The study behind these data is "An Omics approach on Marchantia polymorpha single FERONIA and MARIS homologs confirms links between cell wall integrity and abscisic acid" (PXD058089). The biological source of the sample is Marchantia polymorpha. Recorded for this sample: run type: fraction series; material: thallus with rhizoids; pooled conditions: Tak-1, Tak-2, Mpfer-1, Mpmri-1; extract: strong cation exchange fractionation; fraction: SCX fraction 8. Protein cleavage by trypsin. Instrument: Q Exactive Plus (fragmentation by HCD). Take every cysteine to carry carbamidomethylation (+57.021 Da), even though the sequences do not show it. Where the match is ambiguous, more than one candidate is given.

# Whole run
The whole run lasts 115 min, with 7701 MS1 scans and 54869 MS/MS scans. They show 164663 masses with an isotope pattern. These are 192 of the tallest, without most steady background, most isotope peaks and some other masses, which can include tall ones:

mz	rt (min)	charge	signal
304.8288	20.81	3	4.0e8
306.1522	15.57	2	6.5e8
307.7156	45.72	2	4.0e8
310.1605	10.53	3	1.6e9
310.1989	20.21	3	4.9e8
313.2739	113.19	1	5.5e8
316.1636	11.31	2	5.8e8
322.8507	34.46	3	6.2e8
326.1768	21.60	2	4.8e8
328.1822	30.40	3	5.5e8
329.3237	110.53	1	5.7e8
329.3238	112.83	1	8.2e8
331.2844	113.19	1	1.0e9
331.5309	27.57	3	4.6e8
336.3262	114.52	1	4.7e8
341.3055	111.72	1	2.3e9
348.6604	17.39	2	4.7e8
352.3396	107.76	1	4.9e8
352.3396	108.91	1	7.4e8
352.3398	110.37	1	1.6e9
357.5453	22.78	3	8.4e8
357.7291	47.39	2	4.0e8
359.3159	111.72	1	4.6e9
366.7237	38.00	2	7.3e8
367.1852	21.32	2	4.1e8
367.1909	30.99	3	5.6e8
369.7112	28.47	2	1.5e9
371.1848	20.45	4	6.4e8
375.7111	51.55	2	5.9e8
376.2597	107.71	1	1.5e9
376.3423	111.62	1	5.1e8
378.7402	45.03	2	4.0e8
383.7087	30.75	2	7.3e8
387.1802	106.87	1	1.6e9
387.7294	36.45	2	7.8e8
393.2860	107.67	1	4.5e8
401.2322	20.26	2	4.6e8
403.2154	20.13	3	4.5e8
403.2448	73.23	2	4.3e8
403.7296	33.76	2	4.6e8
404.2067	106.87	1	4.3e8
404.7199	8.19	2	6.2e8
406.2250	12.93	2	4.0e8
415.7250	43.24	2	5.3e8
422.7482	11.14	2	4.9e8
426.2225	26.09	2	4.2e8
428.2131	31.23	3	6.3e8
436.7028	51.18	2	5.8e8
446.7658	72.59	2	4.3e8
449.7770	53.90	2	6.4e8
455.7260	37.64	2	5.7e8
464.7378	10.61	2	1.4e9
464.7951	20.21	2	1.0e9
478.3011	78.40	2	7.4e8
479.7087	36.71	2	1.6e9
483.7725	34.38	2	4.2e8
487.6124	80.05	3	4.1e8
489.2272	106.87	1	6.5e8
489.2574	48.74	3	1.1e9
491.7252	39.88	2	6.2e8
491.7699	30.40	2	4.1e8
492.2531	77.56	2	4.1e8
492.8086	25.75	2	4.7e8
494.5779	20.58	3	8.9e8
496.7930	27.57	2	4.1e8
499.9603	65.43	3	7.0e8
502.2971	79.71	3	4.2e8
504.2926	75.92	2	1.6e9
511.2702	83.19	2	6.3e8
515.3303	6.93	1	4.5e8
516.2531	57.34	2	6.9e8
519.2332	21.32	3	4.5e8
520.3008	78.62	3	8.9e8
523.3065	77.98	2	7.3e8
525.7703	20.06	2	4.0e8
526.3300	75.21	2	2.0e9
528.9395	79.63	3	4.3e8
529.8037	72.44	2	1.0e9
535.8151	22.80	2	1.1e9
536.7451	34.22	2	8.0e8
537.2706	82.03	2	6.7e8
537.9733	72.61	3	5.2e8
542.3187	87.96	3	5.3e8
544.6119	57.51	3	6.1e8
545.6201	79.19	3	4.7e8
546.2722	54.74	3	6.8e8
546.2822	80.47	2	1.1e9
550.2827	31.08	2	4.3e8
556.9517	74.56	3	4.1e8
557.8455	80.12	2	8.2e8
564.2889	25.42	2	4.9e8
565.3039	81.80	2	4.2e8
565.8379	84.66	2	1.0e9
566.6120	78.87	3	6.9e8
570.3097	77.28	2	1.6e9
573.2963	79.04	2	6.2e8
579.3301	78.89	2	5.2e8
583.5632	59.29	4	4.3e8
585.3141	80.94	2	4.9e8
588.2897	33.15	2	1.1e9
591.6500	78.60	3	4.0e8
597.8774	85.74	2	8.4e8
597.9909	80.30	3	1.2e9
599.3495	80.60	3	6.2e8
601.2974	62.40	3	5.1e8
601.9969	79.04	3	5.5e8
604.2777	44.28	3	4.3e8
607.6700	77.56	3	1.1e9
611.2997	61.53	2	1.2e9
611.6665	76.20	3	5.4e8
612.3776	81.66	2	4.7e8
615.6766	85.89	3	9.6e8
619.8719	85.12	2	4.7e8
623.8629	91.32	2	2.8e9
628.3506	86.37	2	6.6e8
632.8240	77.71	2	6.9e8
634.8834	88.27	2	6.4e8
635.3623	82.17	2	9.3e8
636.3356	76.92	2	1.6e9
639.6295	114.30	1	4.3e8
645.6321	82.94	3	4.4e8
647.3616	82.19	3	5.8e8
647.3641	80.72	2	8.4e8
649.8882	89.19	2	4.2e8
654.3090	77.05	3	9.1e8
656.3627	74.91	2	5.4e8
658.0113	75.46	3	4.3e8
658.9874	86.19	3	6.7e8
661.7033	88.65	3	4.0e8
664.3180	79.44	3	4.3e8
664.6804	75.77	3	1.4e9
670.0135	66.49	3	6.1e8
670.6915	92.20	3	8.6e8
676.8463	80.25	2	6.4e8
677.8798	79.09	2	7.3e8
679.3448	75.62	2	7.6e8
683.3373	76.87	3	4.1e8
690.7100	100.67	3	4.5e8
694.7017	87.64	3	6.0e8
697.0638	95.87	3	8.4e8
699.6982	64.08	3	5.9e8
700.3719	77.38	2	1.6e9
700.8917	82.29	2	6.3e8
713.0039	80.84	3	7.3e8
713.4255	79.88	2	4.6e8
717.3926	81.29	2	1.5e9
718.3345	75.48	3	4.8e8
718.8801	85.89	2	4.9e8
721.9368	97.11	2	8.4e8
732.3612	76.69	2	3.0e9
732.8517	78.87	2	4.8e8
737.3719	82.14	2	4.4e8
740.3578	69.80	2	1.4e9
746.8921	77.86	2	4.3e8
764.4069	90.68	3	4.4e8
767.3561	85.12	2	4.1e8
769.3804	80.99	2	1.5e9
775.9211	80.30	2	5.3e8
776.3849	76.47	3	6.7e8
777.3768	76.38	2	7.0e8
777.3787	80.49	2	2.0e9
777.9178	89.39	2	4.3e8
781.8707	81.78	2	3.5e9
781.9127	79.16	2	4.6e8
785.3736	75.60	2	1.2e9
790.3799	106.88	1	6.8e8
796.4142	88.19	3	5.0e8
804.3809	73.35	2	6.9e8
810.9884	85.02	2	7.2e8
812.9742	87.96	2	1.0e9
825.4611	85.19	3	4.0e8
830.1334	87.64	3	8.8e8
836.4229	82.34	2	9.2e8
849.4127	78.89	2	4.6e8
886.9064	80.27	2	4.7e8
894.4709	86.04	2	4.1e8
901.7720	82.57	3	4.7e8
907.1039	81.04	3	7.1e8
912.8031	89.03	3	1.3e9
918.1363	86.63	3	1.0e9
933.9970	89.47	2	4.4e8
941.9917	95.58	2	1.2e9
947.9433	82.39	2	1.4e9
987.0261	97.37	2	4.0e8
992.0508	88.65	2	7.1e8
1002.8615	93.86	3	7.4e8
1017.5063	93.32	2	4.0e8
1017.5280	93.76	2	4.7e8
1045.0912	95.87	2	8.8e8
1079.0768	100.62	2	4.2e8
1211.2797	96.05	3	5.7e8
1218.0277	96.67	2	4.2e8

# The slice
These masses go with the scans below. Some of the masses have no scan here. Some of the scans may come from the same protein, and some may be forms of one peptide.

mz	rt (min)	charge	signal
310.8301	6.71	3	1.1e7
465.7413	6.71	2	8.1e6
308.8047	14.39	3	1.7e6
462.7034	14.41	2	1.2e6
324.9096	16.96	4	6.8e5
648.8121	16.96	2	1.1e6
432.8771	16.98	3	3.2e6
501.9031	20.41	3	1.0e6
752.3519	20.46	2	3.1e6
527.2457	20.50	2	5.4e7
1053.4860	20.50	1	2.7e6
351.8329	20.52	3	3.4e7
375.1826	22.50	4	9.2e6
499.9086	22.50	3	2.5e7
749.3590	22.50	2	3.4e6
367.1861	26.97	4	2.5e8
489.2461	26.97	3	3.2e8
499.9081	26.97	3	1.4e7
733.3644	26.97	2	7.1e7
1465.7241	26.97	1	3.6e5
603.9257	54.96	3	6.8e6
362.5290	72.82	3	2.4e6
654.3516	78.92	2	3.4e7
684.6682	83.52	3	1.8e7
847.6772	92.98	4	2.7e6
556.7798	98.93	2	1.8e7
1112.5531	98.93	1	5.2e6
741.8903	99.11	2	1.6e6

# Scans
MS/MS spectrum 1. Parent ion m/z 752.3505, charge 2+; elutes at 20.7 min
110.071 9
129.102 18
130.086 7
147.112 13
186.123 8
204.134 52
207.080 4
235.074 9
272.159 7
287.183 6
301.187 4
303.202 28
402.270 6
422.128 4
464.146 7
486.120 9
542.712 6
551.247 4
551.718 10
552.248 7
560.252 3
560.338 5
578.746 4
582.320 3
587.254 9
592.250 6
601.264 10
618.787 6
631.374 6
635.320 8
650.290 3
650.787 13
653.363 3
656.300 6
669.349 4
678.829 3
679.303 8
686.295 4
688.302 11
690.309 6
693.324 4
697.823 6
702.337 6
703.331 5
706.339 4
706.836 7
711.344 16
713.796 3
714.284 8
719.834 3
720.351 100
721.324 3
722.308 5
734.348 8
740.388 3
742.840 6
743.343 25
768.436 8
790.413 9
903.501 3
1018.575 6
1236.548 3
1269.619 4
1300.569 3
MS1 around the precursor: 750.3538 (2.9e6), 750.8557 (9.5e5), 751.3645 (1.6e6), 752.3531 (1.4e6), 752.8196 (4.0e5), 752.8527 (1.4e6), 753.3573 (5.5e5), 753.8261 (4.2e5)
Fragment annotation: y1 at 147.112, y2 at 204.134, y3 at 303.202, y4 at 402.270, y6 at 560.338, y7 at 631.374, y8 at 768.436, y10 at 1018.575, y13 at 1269.619, y13(2+) at 635.320, y14(2+) at 678.829, b2 at 235.074, b5 at 486.120, b11(2+) at 551.718, b13 at 1300.569, b13(2+) at 650.787, b14(2+) at 679.303, y1-H2O at 129.102, y1-NH3 at 130.086, y2-H2O at 186.123, b5-CH4SO at 422.128, b11-H2O(2+) at 542.712, b12-H2O(2+) at 592.250, a2 at 207.080, p-CH4SO(2+) at 720.351, p-H2O(2+) at 743.343, Imm-H at 110.071
Candidate: M[Oxidation]SGGDHIHAGTVVGK plus a sodium ion in place of a proton (+21.982 Da), site not determined [90%]
Protein: Ribulose bisphosphate carboxylase large chain (rbcL, P06292)

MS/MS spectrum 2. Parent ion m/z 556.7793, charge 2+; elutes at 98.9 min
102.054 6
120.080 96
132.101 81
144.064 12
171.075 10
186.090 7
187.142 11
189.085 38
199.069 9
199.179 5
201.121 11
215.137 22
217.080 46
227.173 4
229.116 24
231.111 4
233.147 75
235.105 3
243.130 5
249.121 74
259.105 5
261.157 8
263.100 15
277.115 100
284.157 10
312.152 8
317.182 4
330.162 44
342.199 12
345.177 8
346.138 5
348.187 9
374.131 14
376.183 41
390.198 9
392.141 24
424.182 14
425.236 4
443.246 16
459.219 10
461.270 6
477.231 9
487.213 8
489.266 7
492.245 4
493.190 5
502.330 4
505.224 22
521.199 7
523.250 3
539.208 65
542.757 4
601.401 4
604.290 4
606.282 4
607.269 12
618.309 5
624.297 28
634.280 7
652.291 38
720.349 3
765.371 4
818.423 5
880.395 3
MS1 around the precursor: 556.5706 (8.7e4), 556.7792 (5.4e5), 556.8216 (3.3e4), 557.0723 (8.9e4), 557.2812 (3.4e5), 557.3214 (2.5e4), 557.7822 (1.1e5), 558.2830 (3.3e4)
Fragment annotation: y1 at 132.101, y2 at 233.147, b2 at 277.115, b3 at 424.182, b4 at 539.208, b5 at 652.291, b6 at 765.371, b7 at 880.395, y2-H2O at 215.137, y3-H2O at 330.162, y4-H2O at 443.246, y7-H2O at 818.423, b2-H2O at 259.105, b4-H2O at 521.199, b5-H2O at 634.280, a2 at 249.121, a5 at 624.297, internal-DT-CO at 189.085, internal-DT-H2O at 199.069, internal-II-CO at 199.179, internal-DI-CO at 201.121, internal-DT at 217.080, internal-II at 227.173, internal-DI at 229.116, internal-FD-CO at 235.105, internal-FD at 263.100, internal-DII at 342.199, internal-EFD-H2O at 374.131, internal-FDI at 376.183, internal-EFD at 392.141, internal-FDII at 489.266, internal-EFDI at 505.224, Imm-E at 102.054, Imm-F at 120.080
Candidate: FEFDIIDTL [99%]
Protein: Ribulose bisphosphate carboxylase large chain (rbcL, P06292)

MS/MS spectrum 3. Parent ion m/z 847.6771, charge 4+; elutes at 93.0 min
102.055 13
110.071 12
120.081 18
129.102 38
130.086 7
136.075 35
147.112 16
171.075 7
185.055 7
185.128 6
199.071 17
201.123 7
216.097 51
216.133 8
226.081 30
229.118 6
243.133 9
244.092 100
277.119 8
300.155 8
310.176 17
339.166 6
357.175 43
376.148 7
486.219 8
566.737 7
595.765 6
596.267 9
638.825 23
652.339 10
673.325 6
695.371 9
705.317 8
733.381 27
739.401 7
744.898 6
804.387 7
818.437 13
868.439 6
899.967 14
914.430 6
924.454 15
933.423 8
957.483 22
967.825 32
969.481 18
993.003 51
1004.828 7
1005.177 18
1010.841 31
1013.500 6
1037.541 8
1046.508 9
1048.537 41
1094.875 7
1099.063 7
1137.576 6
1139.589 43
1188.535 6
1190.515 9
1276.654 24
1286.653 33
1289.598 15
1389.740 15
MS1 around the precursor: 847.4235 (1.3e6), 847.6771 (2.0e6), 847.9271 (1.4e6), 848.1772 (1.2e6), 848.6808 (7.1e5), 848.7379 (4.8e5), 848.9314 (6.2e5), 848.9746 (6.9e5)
Fragment annotation: y1 at 147.112, y2 at 310.176, y6 at 739.401, y7 at 868.439, y8 at 969.481, y10 at 1139.589, y11 at 1276.654, y11(2+) at 638.825, y12 at 1389.740, y12(2+) at 695.371, y13(2+) at 744.898, y14(2+) at 818.437, y15(2+) at 899.967, y16(2+) at 957.483, y17(2+) at 993.003, y19(2+) at 1099.063, y22(2+) at 1286.653, y26(3+) at 967.825, y27(3+) at 1010.841, y28(3+) at 1048.537, b2 at 244.092, b3 at 357.175, b4 at 486.219, b11 at 1190.515, b11(2+) at 595.765, b12 at 1289.598, y1-H2O at 129.102, y1-NH3 at 130.086, b2-H2O at 226.081, b3-H2O at 339.166, a2 at 216.097, internal-IA at 185.128, internal-SK at 216.133, internal-EL at 243.133, internal-LEG at 300.155, internal-PDY at 376.148, Imm-E at 102.055, Imm-H at 110.071, Imm-F at 120.081, Imm-Y at 136.075, b11(2+) iso1 at 596.267
Candidate: NELEGGSKPDYVIADYFVLHGITETTNLYK at M+1 [99%]
Protein: Glycosyltransferase (AXG93_2145s1990, A0A176VYL1)

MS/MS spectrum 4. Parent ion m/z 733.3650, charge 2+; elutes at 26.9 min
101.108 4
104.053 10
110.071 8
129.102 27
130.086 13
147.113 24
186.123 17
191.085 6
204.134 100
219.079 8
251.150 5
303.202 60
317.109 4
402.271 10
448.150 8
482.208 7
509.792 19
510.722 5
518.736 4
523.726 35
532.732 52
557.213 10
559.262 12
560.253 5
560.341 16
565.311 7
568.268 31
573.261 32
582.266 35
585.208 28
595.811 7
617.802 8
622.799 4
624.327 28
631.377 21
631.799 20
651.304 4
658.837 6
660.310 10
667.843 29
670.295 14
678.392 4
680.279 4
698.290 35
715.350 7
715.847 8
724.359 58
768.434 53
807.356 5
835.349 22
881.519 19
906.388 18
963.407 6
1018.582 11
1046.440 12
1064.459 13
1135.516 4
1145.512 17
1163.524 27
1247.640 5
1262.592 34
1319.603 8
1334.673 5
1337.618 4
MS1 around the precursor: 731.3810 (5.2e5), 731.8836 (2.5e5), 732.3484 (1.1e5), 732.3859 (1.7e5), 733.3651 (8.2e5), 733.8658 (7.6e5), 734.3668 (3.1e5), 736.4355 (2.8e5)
Compared with scan 1, the neutral mass is about 37.97 Da lighter. The peaks in common include scan 1's y1, y2, y3, y4, y6, y7, y8 and y10. Moved by the same mass, divided by the ion's charge: that scan's b5 to 448.150, b11(2+) to 532.732, b13 to 1262.592, b13(2+) to 631.799, b14(2+) to 660.310.
Fragment annotation: y1 at 147.113, y2 at 204.134, y3 at 303.202, y4 at 402.271, y6 at 560.341, y7 at 631.377, y8 at 768.434, y9 at 881.519, y10 at 1018.582, y10(2+) at 509.792, y12(2+) at 595.811, y13 at 1247.640, y13(2+) at 624.327, y14 at 1334.673, y14(2+) at 667.843, b2 at 219.079, b5 at 448.150, b6 at 585.208, b7 at 698.290, b8 at 835.349, b9 at 906.388, b10 at 963.407, b10(2+) at 482.208, b11 at 1064.459, b11(2+) at 532.732, b12 at 1163.524, b12(2+) at 582.266, b13 at 1262.592, b13(2+) at 631.799, b14 at 1319.603, b14(2+) at 660.310, y1-H2O at 129.102, y1-NH3 at 130.086, y2-H2O at 186.123, y14-H2O(2+) at 658.837, b7-H2O at 680.279, b11-H2O at 1046.440, b11-H2O(2+) at 523.726, b12-H2O at 1145.512, b12-H2O(2+) at 573.261, b13-H2O(2+) at 622.799, b14-H2O(2+) at 651.304, a2 at 191.085, a6 at 557.213, a7 at 670.295, a8 at 807.356, p-H2O(2+) at 724.359, internal-HI at 251.150, internal-SGGD at 317.109, Imm-K at 101.108, Imm-M at 104.053, Imm-H at 110.071
Candidate: MSGGDHIHAGTVVGK [99%]
Protein: Ribulose bisphosphate carboxylase large chain (rbcL, P06292)

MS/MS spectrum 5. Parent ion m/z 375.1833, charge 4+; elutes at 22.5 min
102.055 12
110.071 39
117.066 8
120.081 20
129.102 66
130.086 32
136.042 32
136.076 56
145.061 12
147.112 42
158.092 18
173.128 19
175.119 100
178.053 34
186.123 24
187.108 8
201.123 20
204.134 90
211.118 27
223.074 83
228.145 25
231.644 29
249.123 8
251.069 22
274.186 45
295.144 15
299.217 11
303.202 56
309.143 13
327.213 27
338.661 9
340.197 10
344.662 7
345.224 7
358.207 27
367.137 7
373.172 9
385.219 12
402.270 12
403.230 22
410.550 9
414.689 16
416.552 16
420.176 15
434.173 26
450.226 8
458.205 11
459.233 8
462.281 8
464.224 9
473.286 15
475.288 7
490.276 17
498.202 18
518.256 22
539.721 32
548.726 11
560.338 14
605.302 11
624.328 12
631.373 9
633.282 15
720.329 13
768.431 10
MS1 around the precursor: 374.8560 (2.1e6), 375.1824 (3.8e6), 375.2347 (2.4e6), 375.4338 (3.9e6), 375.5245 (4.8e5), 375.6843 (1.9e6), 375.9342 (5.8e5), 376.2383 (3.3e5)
Compared with scan 4, the neutral mass is about 31.99 Da heavier. Shared peaks include that scan's y1, y2, y3, y4, y6, y7, y8 and y13(2+). Shifted by that mass, divided by the ion's charge: scan 4's b2 to 251.069, b10(2+) to 498.202, b11(2+) to 548.726.
Fragment annotation: y1 at 147.112, y2 at 204.134, y3 at 303.202, y4 at 402.270, y6 at 560.338, y7 at 631.373, y8 at 768.431, y10(3+) at 340.197, y13(2+) at 624.328, y13(3+) at 416.552, b2 at 251.069, b8(2+) at 434.173, b10(2+) at 498.202, b11(2+) at 548.726, y1-H2O at 129.102, y1-NH3 at 130.086, y2-H2O at 186.123, y2-NH3 at 187.108, b11-H2O(2+) at 539.721, a1 at 136.042, a2 at 223.074, internal-GGDH at 367.137, Imm-H at 110.071
Candidate: M[Dioxidation]SGGDHIHAGTVVGK [85%]
Protein: Ribulose bisphosphate carboxylase large chain (rbcL, P06292)

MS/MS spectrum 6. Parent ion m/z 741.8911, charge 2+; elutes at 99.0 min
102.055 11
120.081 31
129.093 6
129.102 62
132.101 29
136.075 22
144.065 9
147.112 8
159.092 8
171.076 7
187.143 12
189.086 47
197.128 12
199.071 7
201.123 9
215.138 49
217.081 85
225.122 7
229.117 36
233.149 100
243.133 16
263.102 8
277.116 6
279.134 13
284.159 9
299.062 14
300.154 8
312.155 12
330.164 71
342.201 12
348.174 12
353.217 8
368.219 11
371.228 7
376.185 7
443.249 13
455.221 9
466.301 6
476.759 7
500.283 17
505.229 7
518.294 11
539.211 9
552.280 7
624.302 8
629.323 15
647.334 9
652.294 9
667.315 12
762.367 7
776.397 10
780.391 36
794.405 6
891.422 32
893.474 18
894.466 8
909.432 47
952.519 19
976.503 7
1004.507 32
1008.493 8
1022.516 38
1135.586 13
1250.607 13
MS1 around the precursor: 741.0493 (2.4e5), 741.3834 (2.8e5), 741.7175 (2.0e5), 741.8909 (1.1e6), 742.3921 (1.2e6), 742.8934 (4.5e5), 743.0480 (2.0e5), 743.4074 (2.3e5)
Against scan 2, this peptide measures about 370.22 Da heavier. The peaks in common include scan 2's y1 and y2. Moved by the same mass: that scan's b2 to 647.334 (b5 here), b3 to 794.405 (b6 here), b4 to 909.432 (b7 here), b5 to 1022.516 (b8 here).
Fragment annotation: y1 at 132.101, y2 at 233.149, y3 at 348.174, b2 at 243.133, b3 at 371.228, b4 at 518.294, b5 at 647.334, b6 at 794.405, b7 at 909.432, b7(2+) at 455.221, b8 at 1022.516, y3-H2O at 330.164, y4-H2O at 443.249, b2-H2O at 225.122, b3-H2O at 353.217, b4-H2O at 500.283, b5-H2O at 629.323, b6-H2O at 776.397, b7-H2O at 891.422, b8-H2O at 1004.507, a1 at 102.055, a2 at 215.138, internal-DT-CO at 189.086, internal-DT-H2O at 199.071, internal-DI-CO at 201.123, internal-DT at 217.081, internal-DI at 229.117, internal-FD at 263.102, internal-FE at 277.116, internal-DII at 342.201, internal-FDI at 376.185, internal-EFDI at 505.229, internal-FEFD at 539.211, internal-KFEF at 552.280, Imm-F at 120.081
Candidate: EIKFEFDIIDTL [99%]
Protein: Ribulose bisphosphate carboxylase large chain (rbcL, P06292)

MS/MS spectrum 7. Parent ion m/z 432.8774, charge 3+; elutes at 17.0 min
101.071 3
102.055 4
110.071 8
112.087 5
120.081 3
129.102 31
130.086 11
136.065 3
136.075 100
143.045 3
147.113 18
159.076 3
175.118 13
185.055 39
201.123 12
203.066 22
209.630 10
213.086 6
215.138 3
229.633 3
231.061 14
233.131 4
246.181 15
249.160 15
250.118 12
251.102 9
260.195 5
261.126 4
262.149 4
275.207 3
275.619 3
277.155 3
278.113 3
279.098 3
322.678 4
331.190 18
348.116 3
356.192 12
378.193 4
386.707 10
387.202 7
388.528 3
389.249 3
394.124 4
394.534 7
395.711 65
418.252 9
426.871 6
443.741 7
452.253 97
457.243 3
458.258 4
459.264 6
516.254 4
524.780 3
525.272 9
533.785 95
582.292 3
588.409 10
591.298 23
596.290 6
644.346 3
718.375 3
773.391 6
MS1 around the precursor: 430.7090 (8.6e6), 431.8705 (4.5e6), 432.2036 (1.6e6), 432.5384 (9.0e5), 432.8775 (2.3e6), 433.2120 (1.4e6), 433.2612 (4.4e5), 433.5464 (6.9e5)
Fragment annotation: y1 at 175.118, y2 at 262.149, y3 at 418.252, y3(2+) at 209.630, y5(2+) at 331.190, y6(2+) at 395.711, y7(2+) at 452.253, y8(2+) at 533.785, y8(3+) at 356.192, y9(2+) at 591.298, y9(3+) at 394.534, b2 at 231.061, b3 at 394.124, y4-NH3 at 516.254, y5-NH3 at 644.346, y5-NH3(2+) at 322.678, y6-NH3 at 773.391, y6-H2O(2+) at 386.707, y6-NH3(2+) at 387.202, y7-NH3(2+) at 443.741, y8-H2O(2+) at 524.780, y8-NH3(2+) at 525.272, y9-H2O(2+) at 582.292, a2 at 203.066, p-H2O(3+) at 426.871, internal-YI-CO at 249.160, internal-DY-CO at 251.102, internal-YI at 277.155, internal-DY at 279.098, Imm-E at 102.055, Imm-R-NH3 at 112.087, Imm-Y at 136.075
Candidate: DDYIEKDRSR [99%]
Protein: Ribulose bisphosphate carboxylase large chain (rbcL, P06292)

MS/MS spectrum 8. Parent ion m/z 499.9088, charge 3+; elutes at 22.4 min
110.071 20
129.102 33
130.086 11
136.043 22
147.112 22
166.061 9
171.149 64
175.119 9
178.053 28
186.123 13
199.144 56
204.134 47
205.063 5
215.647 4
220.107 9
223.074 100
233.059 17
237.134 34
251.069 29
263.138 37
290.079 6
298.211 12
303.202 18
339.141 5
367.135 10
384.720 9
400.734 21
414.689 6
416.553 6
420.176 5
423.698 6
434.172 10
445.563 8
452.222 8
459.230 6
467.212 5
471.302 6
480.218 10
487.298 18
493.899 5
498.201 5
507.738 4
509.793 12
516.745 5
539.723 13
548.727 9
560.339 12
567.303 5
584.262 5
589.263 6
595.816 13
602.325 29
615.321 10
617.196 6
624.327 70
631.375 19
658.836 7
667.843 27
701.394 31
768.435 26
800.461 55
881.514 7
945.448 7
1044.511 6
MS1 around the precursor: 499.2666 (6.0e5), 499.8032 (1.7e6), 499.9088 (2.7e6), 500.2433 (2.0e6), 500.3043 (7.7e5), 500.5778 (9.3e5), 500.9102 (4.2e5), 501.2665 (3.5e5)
Same neutral mass as scan 5, in a different charge state and at about the same time. Recurring here: scan 5's y1, y2, y3, y6, y7, y8, y13(2+) and y13(3+).
Fragment annotation: y1 at 147.112, y2 at 204.134, y3 at 303.202, y6 at 560.339, y7 at 631.375, y8 at 768.435, y8(2+) at 384.720, y9 at 881.514, y10(2+) at 509.793, y11(2+) at 567.303, y12(2+) at 595.816, y13(2+) at 624.327, y13(3+) at 416.553, y14(2+) at 667.843, y14(3+) at 445.563, b2 at 251.069, b6 at 617.196, b8(2+) at 434.172, b10(2+) at 498.201, b11(2+) at 548.727, y1-H2O at 129.102, y1-NH3 at 130.086, y2-H2O at 186.123, y13-H2O(2+) at 615.321, y14-H2O(2+) at 658.836, b2-H2O at 233.059, b3-H2O at 290.079, b11-H2O(2+) at 539.723, a1 at 136.043, a2 at 223.074, p-H2O(3+) at 493.899, internal-VV-CO at 171.149, internal-VV at 199.144, internal-GGDH at 367.135, Imm-H at 110.071
Candidate: M[Dioxidation]SGGDHIHAGTVVGK [90%]
Protein: Ribulose bisphosphate carboxylase large chain (rbcL, P06292)

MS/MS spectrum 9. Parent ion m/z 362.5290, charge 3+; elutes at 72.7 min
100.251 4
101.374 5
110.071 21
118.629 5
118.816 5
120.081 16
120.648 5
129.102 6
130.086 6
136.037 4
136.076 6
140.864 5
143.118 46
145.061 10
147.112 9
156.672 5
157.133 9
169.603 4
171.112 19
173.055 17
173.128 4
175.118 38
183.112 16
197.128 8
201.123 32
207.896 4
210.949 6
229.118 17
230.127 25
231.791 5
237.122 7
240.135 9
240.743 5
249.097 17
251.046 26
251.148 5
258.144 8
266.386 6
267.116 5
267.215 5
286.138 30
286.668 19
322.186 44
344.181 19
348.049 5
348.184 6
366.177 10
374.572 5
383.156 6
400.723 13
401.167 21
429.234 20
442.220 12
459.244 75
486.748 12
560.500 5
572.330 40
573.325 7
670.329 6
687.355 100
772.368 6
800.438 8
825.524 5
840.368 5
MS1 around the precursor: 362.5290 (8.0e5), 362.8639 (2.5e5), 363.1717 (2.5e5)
Fragment annotation: y1 at 175.118, y2 at 322.186, y3 at 459.244, y3(2+) at 230.127, y4 at 572.330, y4(2+) at 286.668, y5 at 687.355, y5(2+) at 344.181, y6 at 800.438, y6(2+) at 400.723, y7(2+) at 429.234, y8(2+) at 486.748, b2 at 229.118, b3 at 286.138, y3-NH3 at 442.220, y5-NH3 at 670.329, a2 at 201.123, a3 at 258.144, internal-GL-CO at 143.118, internal-DG-CO at 145.061, internal-GL at 171.112, internal-DG at 173.055, internal-IH at 251.148, internal-DIH at 366.177, internal-DGLD at 401.167, Imm-H at 110.071, Imm-F at 120.081
Candidate: LDGLDIHFR [99%]
Protein: Glycosyltransferase (AXG93_2145s1990, A0A176VYL1)

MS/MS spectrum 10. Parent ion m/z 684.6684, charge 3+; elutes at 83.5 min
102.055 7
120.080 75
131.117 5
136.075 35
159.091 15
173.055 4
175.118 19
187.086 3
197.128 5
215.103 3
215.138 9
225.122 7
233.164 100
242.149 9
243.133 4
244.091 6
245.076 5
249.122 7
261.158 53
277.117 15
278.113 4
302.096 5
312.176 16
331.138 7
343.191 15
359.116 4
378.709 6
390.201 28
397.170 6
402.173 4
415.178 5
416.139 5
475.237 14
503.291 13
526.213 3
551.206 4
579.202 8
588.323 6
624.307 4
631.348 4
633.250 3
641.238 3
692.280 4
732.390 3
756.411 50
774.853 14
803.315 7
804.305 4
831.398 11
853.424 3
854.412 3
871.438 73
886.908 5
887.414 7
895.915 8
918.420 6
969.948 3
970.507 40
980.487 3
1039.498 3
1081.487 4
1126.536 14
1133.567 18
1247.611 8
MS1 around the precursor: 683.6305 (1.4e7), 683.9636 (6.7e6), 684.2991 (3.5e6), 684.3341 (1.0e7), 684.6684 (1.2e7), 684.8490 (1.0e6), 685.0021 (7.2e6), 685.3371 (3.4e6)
Fragment annotation: y1 at 175.118, y2 at 312.176, y3 at 475.237, y4 at 588.323, y5(2+) at 343.191, y6 at 756.411, y6(2+) at 378.709, y7 at 871.438, y8 at 970.507, y9 at 1133.567, y10 at 1247.611, y10(2+) at 624.307, y13(2+) at 774.853, y14(2+) at 831.398, y15(2+) at 895.915, b2 at 261.158, b3 at 390.201, b8 at 918.420, b9 at 1081.487, y7-H2O at 853.424, y7-NH3 at 854.412, y15-H2O(2+) at 886.908, a2 at 233.164, internal-GD at 173.055, internal-VD at 215.103, internal-EL-CO at 215.138, internal-EL-H2O at 225.122, internal-EL at 243.133, internal-EN at 244.091, internal-DE at 245.076, internal-FE-CO at 249.122, internal-FE at 277.117, internal-NY at 278.113, internal-GDE at 302.096, internal-DEN at 359.116, internal-ELGD at 415.178, internal-GDEN at 416.139, Imm-E at 102.055, Imm-F at 120.080, Imm-Y at 136.075, y15-H2O(2+) iso1 at 887.414
Candidate: LFELGDENYVDAPLYHR at M+1 [99%]
Protein: Glycosyltransferase (AXG93_2145s1990, A0A176VYL1)

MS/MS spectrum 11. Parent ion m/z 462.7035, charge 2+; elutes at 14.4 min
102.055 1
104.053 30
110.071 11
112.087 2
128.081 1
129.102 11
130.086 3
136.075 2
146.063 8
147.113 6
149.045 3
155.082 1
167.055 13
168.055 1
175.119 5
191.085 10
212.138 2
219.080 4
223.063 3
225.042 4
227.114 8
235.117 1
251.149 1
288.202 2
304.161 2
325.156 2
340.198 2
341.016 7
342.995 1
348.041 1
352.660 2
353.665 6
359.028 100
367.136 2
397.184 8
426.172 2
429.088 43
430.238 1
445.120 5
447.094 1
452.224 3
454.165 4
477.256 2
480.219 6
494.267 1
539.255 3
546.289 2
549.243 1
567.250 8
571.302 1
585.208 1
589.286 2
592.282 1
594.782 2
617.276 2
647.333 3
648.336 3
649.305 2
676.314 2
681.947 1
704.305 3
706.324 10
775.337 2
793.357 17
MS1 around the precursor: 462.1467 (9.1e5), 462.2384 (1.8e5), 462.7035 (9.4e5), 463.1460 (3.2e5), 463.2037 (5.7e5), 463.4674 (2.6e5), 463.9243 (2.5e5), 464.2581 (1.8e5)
Compared with scan 4, this peptide measures about 541.32 Da lighter. Shared peaks include scan 4's b2 and b6. Moved by the same mass, divided by the ion's charge: scan 4's y8 to 227.114 (y2 here), y9 to 340.198 (y3 here), y10 to 477.256 (y4 here), y12(2+) to 325.156 (y6(2+) here), y13 to 706.324 (y7 here).
Fragment annotation: y2 at 227.114, y3 at 340.198, y4 at 477.256, y5 at 592.282, y6 at 649.305, y6(2+) at 325.156, y7 at 706.324, y7(2+) at 353.665, y8 at 793.357, y8(2+) at 397.184, b2 at 219.080, b6 at 585.208, a2 at 191.085, internal-GGDH at 367.136, Imm-M at 104.053, Imm-H at 110.071
Candidate: MSGGDHIHA [99%]
Protein: Ribulose bisphosphate carboxylase large chain (rbcL, P06292)

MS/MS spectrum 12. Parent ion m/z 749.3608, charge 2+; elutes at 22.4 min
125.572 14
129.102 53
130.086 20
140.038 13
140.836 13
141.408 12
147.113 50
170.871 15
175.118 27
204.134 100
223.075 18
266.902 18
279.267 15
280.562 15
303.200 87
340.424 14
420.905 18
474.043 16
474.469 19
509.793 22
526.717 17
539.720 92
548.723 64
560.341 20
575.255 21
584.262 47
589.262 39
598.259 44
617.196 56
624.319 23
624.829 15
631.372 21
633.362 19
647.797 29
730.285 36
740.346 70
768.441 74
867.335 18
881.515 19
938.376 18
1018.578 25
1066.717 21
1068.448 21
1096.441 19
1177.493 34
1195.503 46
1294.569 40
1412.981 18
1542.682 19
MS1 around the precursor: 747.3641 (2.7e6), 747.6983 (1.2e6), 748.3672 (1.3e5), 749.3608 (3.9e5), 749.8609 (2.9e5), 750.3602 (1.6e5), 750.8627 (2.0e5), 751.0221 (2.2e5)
The same neutral mass as scan 8, in a different charge state and at about the same time. Shared peaks include scan 8's y2, y3, y6, y7, y8, y9, y10(2+) and y13(2+).
Fragment annotation: y1 at 147.113, y2 at 204.134, y3 at 303.200, y6 at 560.341, y7 at 631.372, y8 at 768.441, y9 at 881.515, y10 at 1018.578, y10(2+) at 509.793, y13(2+) at 624.319, b6 at 617.196, b7 at 730.285, b8 at 867.335, b9 at 938.376, b11 at 1096.441, b11(2+) at 548.723, b12 at 1195.503, b12(2+) at 598.259, b13 at 1294.569, b13(2+) at 647.797, y1-H2O at 129.102, y1-NH3 at 130.086, b11-H2O(2+) at 539.720, b12-H2O at 1177.493, b12-H2O(2+) at 589.262, a2 at 223.075, a11 at 1068.448, p-H2O(2+) at 740.346
Candidate: M[Dioxidation]SGGDHIHAGTVVGK [75%]
Protein: Ribulose bisphosphate carboxylase large chain (rbcL, P06292), if the peptide is right

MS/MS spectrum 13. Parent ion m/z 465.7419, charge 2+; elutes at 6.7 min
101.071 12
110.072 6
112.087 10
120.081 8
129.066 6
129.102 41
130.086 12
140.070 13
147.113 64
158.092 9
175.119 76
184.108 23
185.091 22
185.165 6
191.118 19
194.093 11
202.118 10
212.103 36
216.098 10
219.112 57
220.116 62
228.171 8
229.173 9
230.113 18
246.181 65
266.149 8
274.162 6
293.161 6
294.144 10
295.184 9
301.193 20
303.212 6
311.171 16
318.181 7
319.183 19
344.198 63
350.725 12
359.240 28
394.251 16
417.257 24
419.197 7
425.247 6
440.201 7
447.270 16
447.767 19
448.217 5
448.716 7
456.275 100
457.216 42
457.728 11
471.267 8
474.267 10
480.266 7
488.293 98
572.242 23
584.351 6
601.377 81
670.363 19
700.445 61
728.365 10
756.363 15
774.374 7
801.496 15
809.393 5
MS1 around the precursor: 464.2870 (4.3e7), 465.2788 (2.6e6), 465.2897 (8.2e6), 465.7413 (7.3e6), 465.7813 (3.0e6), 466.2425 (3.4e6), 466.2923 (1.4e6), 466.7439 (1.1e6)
Fragment annotation: y1 at 175.119, y3 at 359.240, y4 at 474.267, y6(2+) at 344.198, b4 at 457.216, b5 at 572.242, b7 at 756.363, y1-NH3 at 158.092, y6-NH3 at 670.363, a2 at 216.098, a7 at 728.365, Imm-R-NH3 at 112.087
Candidate: NEGRDLAR [95%]
Protein: Ribulose bisphosphate carboxylase large chain (rbcL, P06292)

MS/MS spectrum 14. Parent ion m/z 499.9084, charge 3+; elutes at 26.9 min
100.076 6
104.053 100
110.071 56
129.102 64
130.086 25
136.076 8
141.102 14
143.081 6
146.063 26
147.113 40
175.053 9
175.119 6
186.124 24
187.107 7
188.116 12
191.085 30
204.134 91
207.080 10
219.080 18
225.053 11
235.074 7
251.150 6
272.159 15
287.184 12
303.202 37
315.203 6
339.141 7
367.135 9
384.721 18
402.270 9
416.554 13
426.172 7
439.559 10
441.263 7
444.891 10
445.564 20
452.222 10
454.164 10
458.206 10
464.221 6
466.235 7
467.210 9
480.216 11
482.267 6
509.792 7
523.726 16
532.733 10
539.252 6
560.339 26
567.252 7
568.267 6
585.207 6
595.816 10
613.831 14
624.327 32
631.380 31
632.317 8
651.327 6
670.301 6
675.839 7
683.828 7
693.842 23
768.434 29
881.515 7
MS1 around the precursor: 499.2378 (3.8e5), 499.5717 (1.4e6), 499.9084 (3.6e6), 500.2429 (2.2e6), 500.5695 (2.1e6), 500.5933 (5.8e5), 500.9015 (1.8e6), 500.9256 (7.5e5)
Fragment annotation: none
Candidate: no confident match

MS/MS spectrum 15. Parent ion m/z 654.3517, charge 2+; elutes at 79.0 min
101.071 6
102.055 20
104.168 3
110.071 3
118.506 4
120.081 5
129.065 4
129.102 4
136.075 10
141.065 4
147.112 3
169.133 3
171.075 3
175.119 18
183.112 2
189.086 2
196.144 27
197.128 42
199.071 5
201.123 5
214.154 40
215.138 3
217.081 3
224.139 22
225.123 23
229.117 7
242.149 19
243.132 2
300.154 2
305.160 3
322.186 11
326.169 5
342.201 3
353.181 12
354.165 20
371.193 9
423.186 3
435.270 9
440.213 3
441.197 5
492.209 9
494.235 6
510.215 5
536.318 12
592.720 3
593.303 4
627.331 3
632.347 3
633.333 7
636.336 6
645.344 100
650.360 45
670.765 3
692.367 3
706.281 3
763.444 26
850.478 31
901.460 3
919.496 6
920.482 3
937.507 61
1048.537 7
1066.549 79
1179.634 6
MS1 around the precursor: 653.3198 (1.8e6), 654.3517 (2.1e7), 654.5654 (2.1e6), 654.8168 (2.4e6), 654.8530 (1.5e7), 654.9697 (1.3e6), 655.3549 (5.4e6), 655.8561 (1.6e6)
Fragment annotation: y1 at 175.119, y2 at 322.186, y3 at 435.270, y4 at 536.318, y5 at 650.360, y6 at 763.444, y7 at 850.478, y8 at 937.507, y9 at 1066.549, y10 at 1179.634, b2 at 242.149, b3 at 371.193, y2-NH3 at 305.160, y5-H2O at 632.347, y5-NH3 at 633.333, y8-H2O at 919.496, y8-NH3 at 920.482, y9-H2O at 1048.537, b2-H2O at 224.139, b2-NH3 at 225.123, b3-H2O at 353.181, b3-NH3 at 354.165, b4-H2O at 440.213, b4-NH3 at 441.197, a1 at 101.071, a2 at 214.154, p-H2O(2+) at 645.344, internal-SI-H2O at 183.112, internal-ES-CO at 189.086, internal-TL-H2O at 197.128, internal-ES-H2O at 199.071, internal-SI at 201.123, internal-TL at 215.138, internal-ES at 217.081, internal-LE at 243.132, Imm-E at 102.055, Imm-F at 120.081
Candidate: QLESSINTLFR [99%]
Protein: Glycosyltransferase (AXG93_2145s1990, A0A176VYL1)
Probably co-isolated: IDLAPGSYM[Oxidation]QHDHDVGAVVVGFDR/4 at m/z 654.31, with b2 at 229.117, b3 at 342.201, y4 at 494.235, y5 at 593.303, y6 at 692.367

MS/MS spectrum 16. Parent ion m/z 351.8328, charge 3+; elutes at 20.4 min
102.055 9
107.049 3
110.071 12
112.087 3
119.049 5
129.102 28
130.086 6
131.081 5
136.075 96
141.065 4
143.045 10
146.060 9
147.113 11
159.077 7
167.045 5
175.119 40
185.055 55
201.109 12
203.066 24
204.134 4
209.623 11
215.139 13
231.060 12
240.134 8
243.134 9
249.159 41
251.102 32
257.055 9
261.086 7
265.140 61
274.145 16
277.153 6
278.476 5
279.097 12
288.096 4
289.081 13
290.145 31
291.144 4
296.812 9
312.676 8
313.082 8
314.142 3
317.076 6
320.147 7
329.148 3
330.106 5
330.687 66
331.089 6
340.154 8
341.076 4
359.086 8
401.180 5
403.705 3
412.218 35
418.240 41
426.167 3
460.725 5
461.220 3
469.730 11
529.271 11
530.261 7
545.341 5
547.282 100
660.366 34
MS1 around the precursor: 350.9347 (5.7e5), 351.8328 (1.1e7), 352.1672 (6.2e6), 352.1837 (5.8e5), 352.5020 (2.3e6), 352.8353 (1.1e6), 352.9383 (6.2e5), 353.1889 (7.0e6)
Against scan 7, the neutral mass is about 243.13 Da lighter. Shared peaks include scan 7's b2 and y1. Moved by the same mass, divided by the ion's charge: that scan's y5(2+) to 209.623 (y3(2+) here), y6(2+) to 274.145 (y4(2+) here), y7(2+) to 330.687 (y5(2+) here), y8(2+) to 412.218 (y6(2+) here), y9(2+) to 469.730 (y7(2+) here).
Fragment annotation: y1 at 175.119, y2 at 290.145, y3 at 418.240, y3(2+) at 209.623, y4 at 547.282, y4(2+) at 274.145, y5 at 660.366, y5(2+) at 330.687, y6(2+) at 412.218, y7(2+) at 469.730, b2 at 231.060, y3-NH3(2+) at 201.109, y4-H2O at 529.271, y4-NH3 at 530.261, y4-H2O(2+) at 265.140, y6-NH3(2+) at 403.705, y7-H2O(2+) at 460.725, y7-NH3(2+) at 461.220, a2 at 203.066, internal-IE-CO at 215.139, internal-IE at 243.134, internal-YI-CO at 249.159, internal-DY-CO at 251.102, internal-YI at 277.153, internal-DY at 279.097, Imm-E at 102.055, Imm-R-NH3 at 112.087, Imm-Y at 136.075
Candidate: DDYIEKDR [99%]
Protein: Ribulose bisphosphate carboxylase large chain (rbcL, P06292)

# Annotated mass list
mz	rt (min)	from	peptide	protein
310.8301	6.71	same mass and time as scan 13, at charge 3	NEGRDLAR	rbcL
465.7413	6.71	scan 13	NEGRDLAR	rbcL
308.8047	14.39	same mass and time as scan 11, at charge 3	MSGGDHIHA	rbcL
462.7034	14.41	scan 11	MSGGDHIHA	rbcL
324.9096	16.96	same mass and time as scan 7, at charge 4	DDYIEKDRSR	rbcL
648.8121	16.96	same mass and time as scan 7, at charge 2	DDYIEKDRSR	rbcL
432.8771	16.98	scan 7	DDYIEKDRSR	rbcL
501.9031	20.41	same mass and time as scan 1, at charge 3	M[Oxidation]SGGDHIHAGTVVGK with a sodium ion in place of a proton (+21.982 Da) (unlocalised)	rbcL
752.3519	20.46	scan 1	M[Oxidation]SGGDHIHAGTVVGK, carrying a sodium ion in place of a proton (+21.982 Da) at an undetermined site	rbcL
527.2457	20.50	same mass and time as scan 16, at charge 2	DDYIEKDR	rbcL
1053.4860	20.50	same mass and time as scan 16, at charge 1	DDYIEKDR	rbcL
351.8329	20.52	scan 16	DDYIEKDR	rbcL
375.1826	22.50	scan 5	M[Dioxidation]SGGDHIHAGTVVGK	rbcL
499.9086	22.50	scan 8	M[Dioxidation]SGGDHIHAGTVVGK	rbcL
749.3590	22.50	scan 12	M[Dioxidation]SGGDHIHAGTVVGK (uncertain)	rbcL, if the peptide is right
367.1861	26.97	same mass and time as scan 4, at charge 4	MSGGDHIHAGTVVGK	rbcL
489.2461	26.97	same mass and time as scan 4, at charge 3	MSGGDHIHAGTVVGK	rbcL
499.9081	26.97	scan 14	unlabelled	-
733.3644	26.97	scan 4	MSGGDHIHAGTVVGK	rbcL
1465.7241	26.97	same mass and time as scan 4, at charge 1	MSGGDHIHAGTVVGK	rbcL
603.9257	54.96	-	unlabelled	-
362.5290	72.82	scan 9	LDGLDIHFR	Glycosyltransferase (A0A176VYL1)
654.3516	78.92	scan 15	QLESSINTLFR	Glycosyltransferase (A0A176VYL1)
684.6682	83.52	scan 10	LFELGDENYVDAPLYHR at M+1	Glycosyltransferase (A0A176VYL1)
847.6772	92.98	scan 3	NELEGGSKPDYVIADYFVLHGITETTNLYK at M+1	Glycosyltransferase (A0A176VYL1)
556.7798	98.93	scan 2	FEFDIIDTL	rbcL
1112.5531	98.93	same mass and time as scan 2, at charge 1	FEFDIIDTL	rbcL
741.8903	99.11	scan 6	EIKFEFDIIDTL	rbcL

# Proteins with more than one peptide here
- Scans 1, 2, 4, 5, 6, 7, 8, 11, 13 and 16: 7 peptides of Ribulose bisphosphate carboxylase large chain (rbcL, P06292). These scans cover residues 320-334, 351-360, 432-439 and 464-475 of its 475 residues. Scan 12 may belong here too.
- Scans 3, 9, 10 and 15: 4 peptides of Glycosyltransferase (AXG93_2145s1990, A0A176VYL1). These scans cover residues 66-74, 110-139, 194-210 and 439-449 of its 504 residues.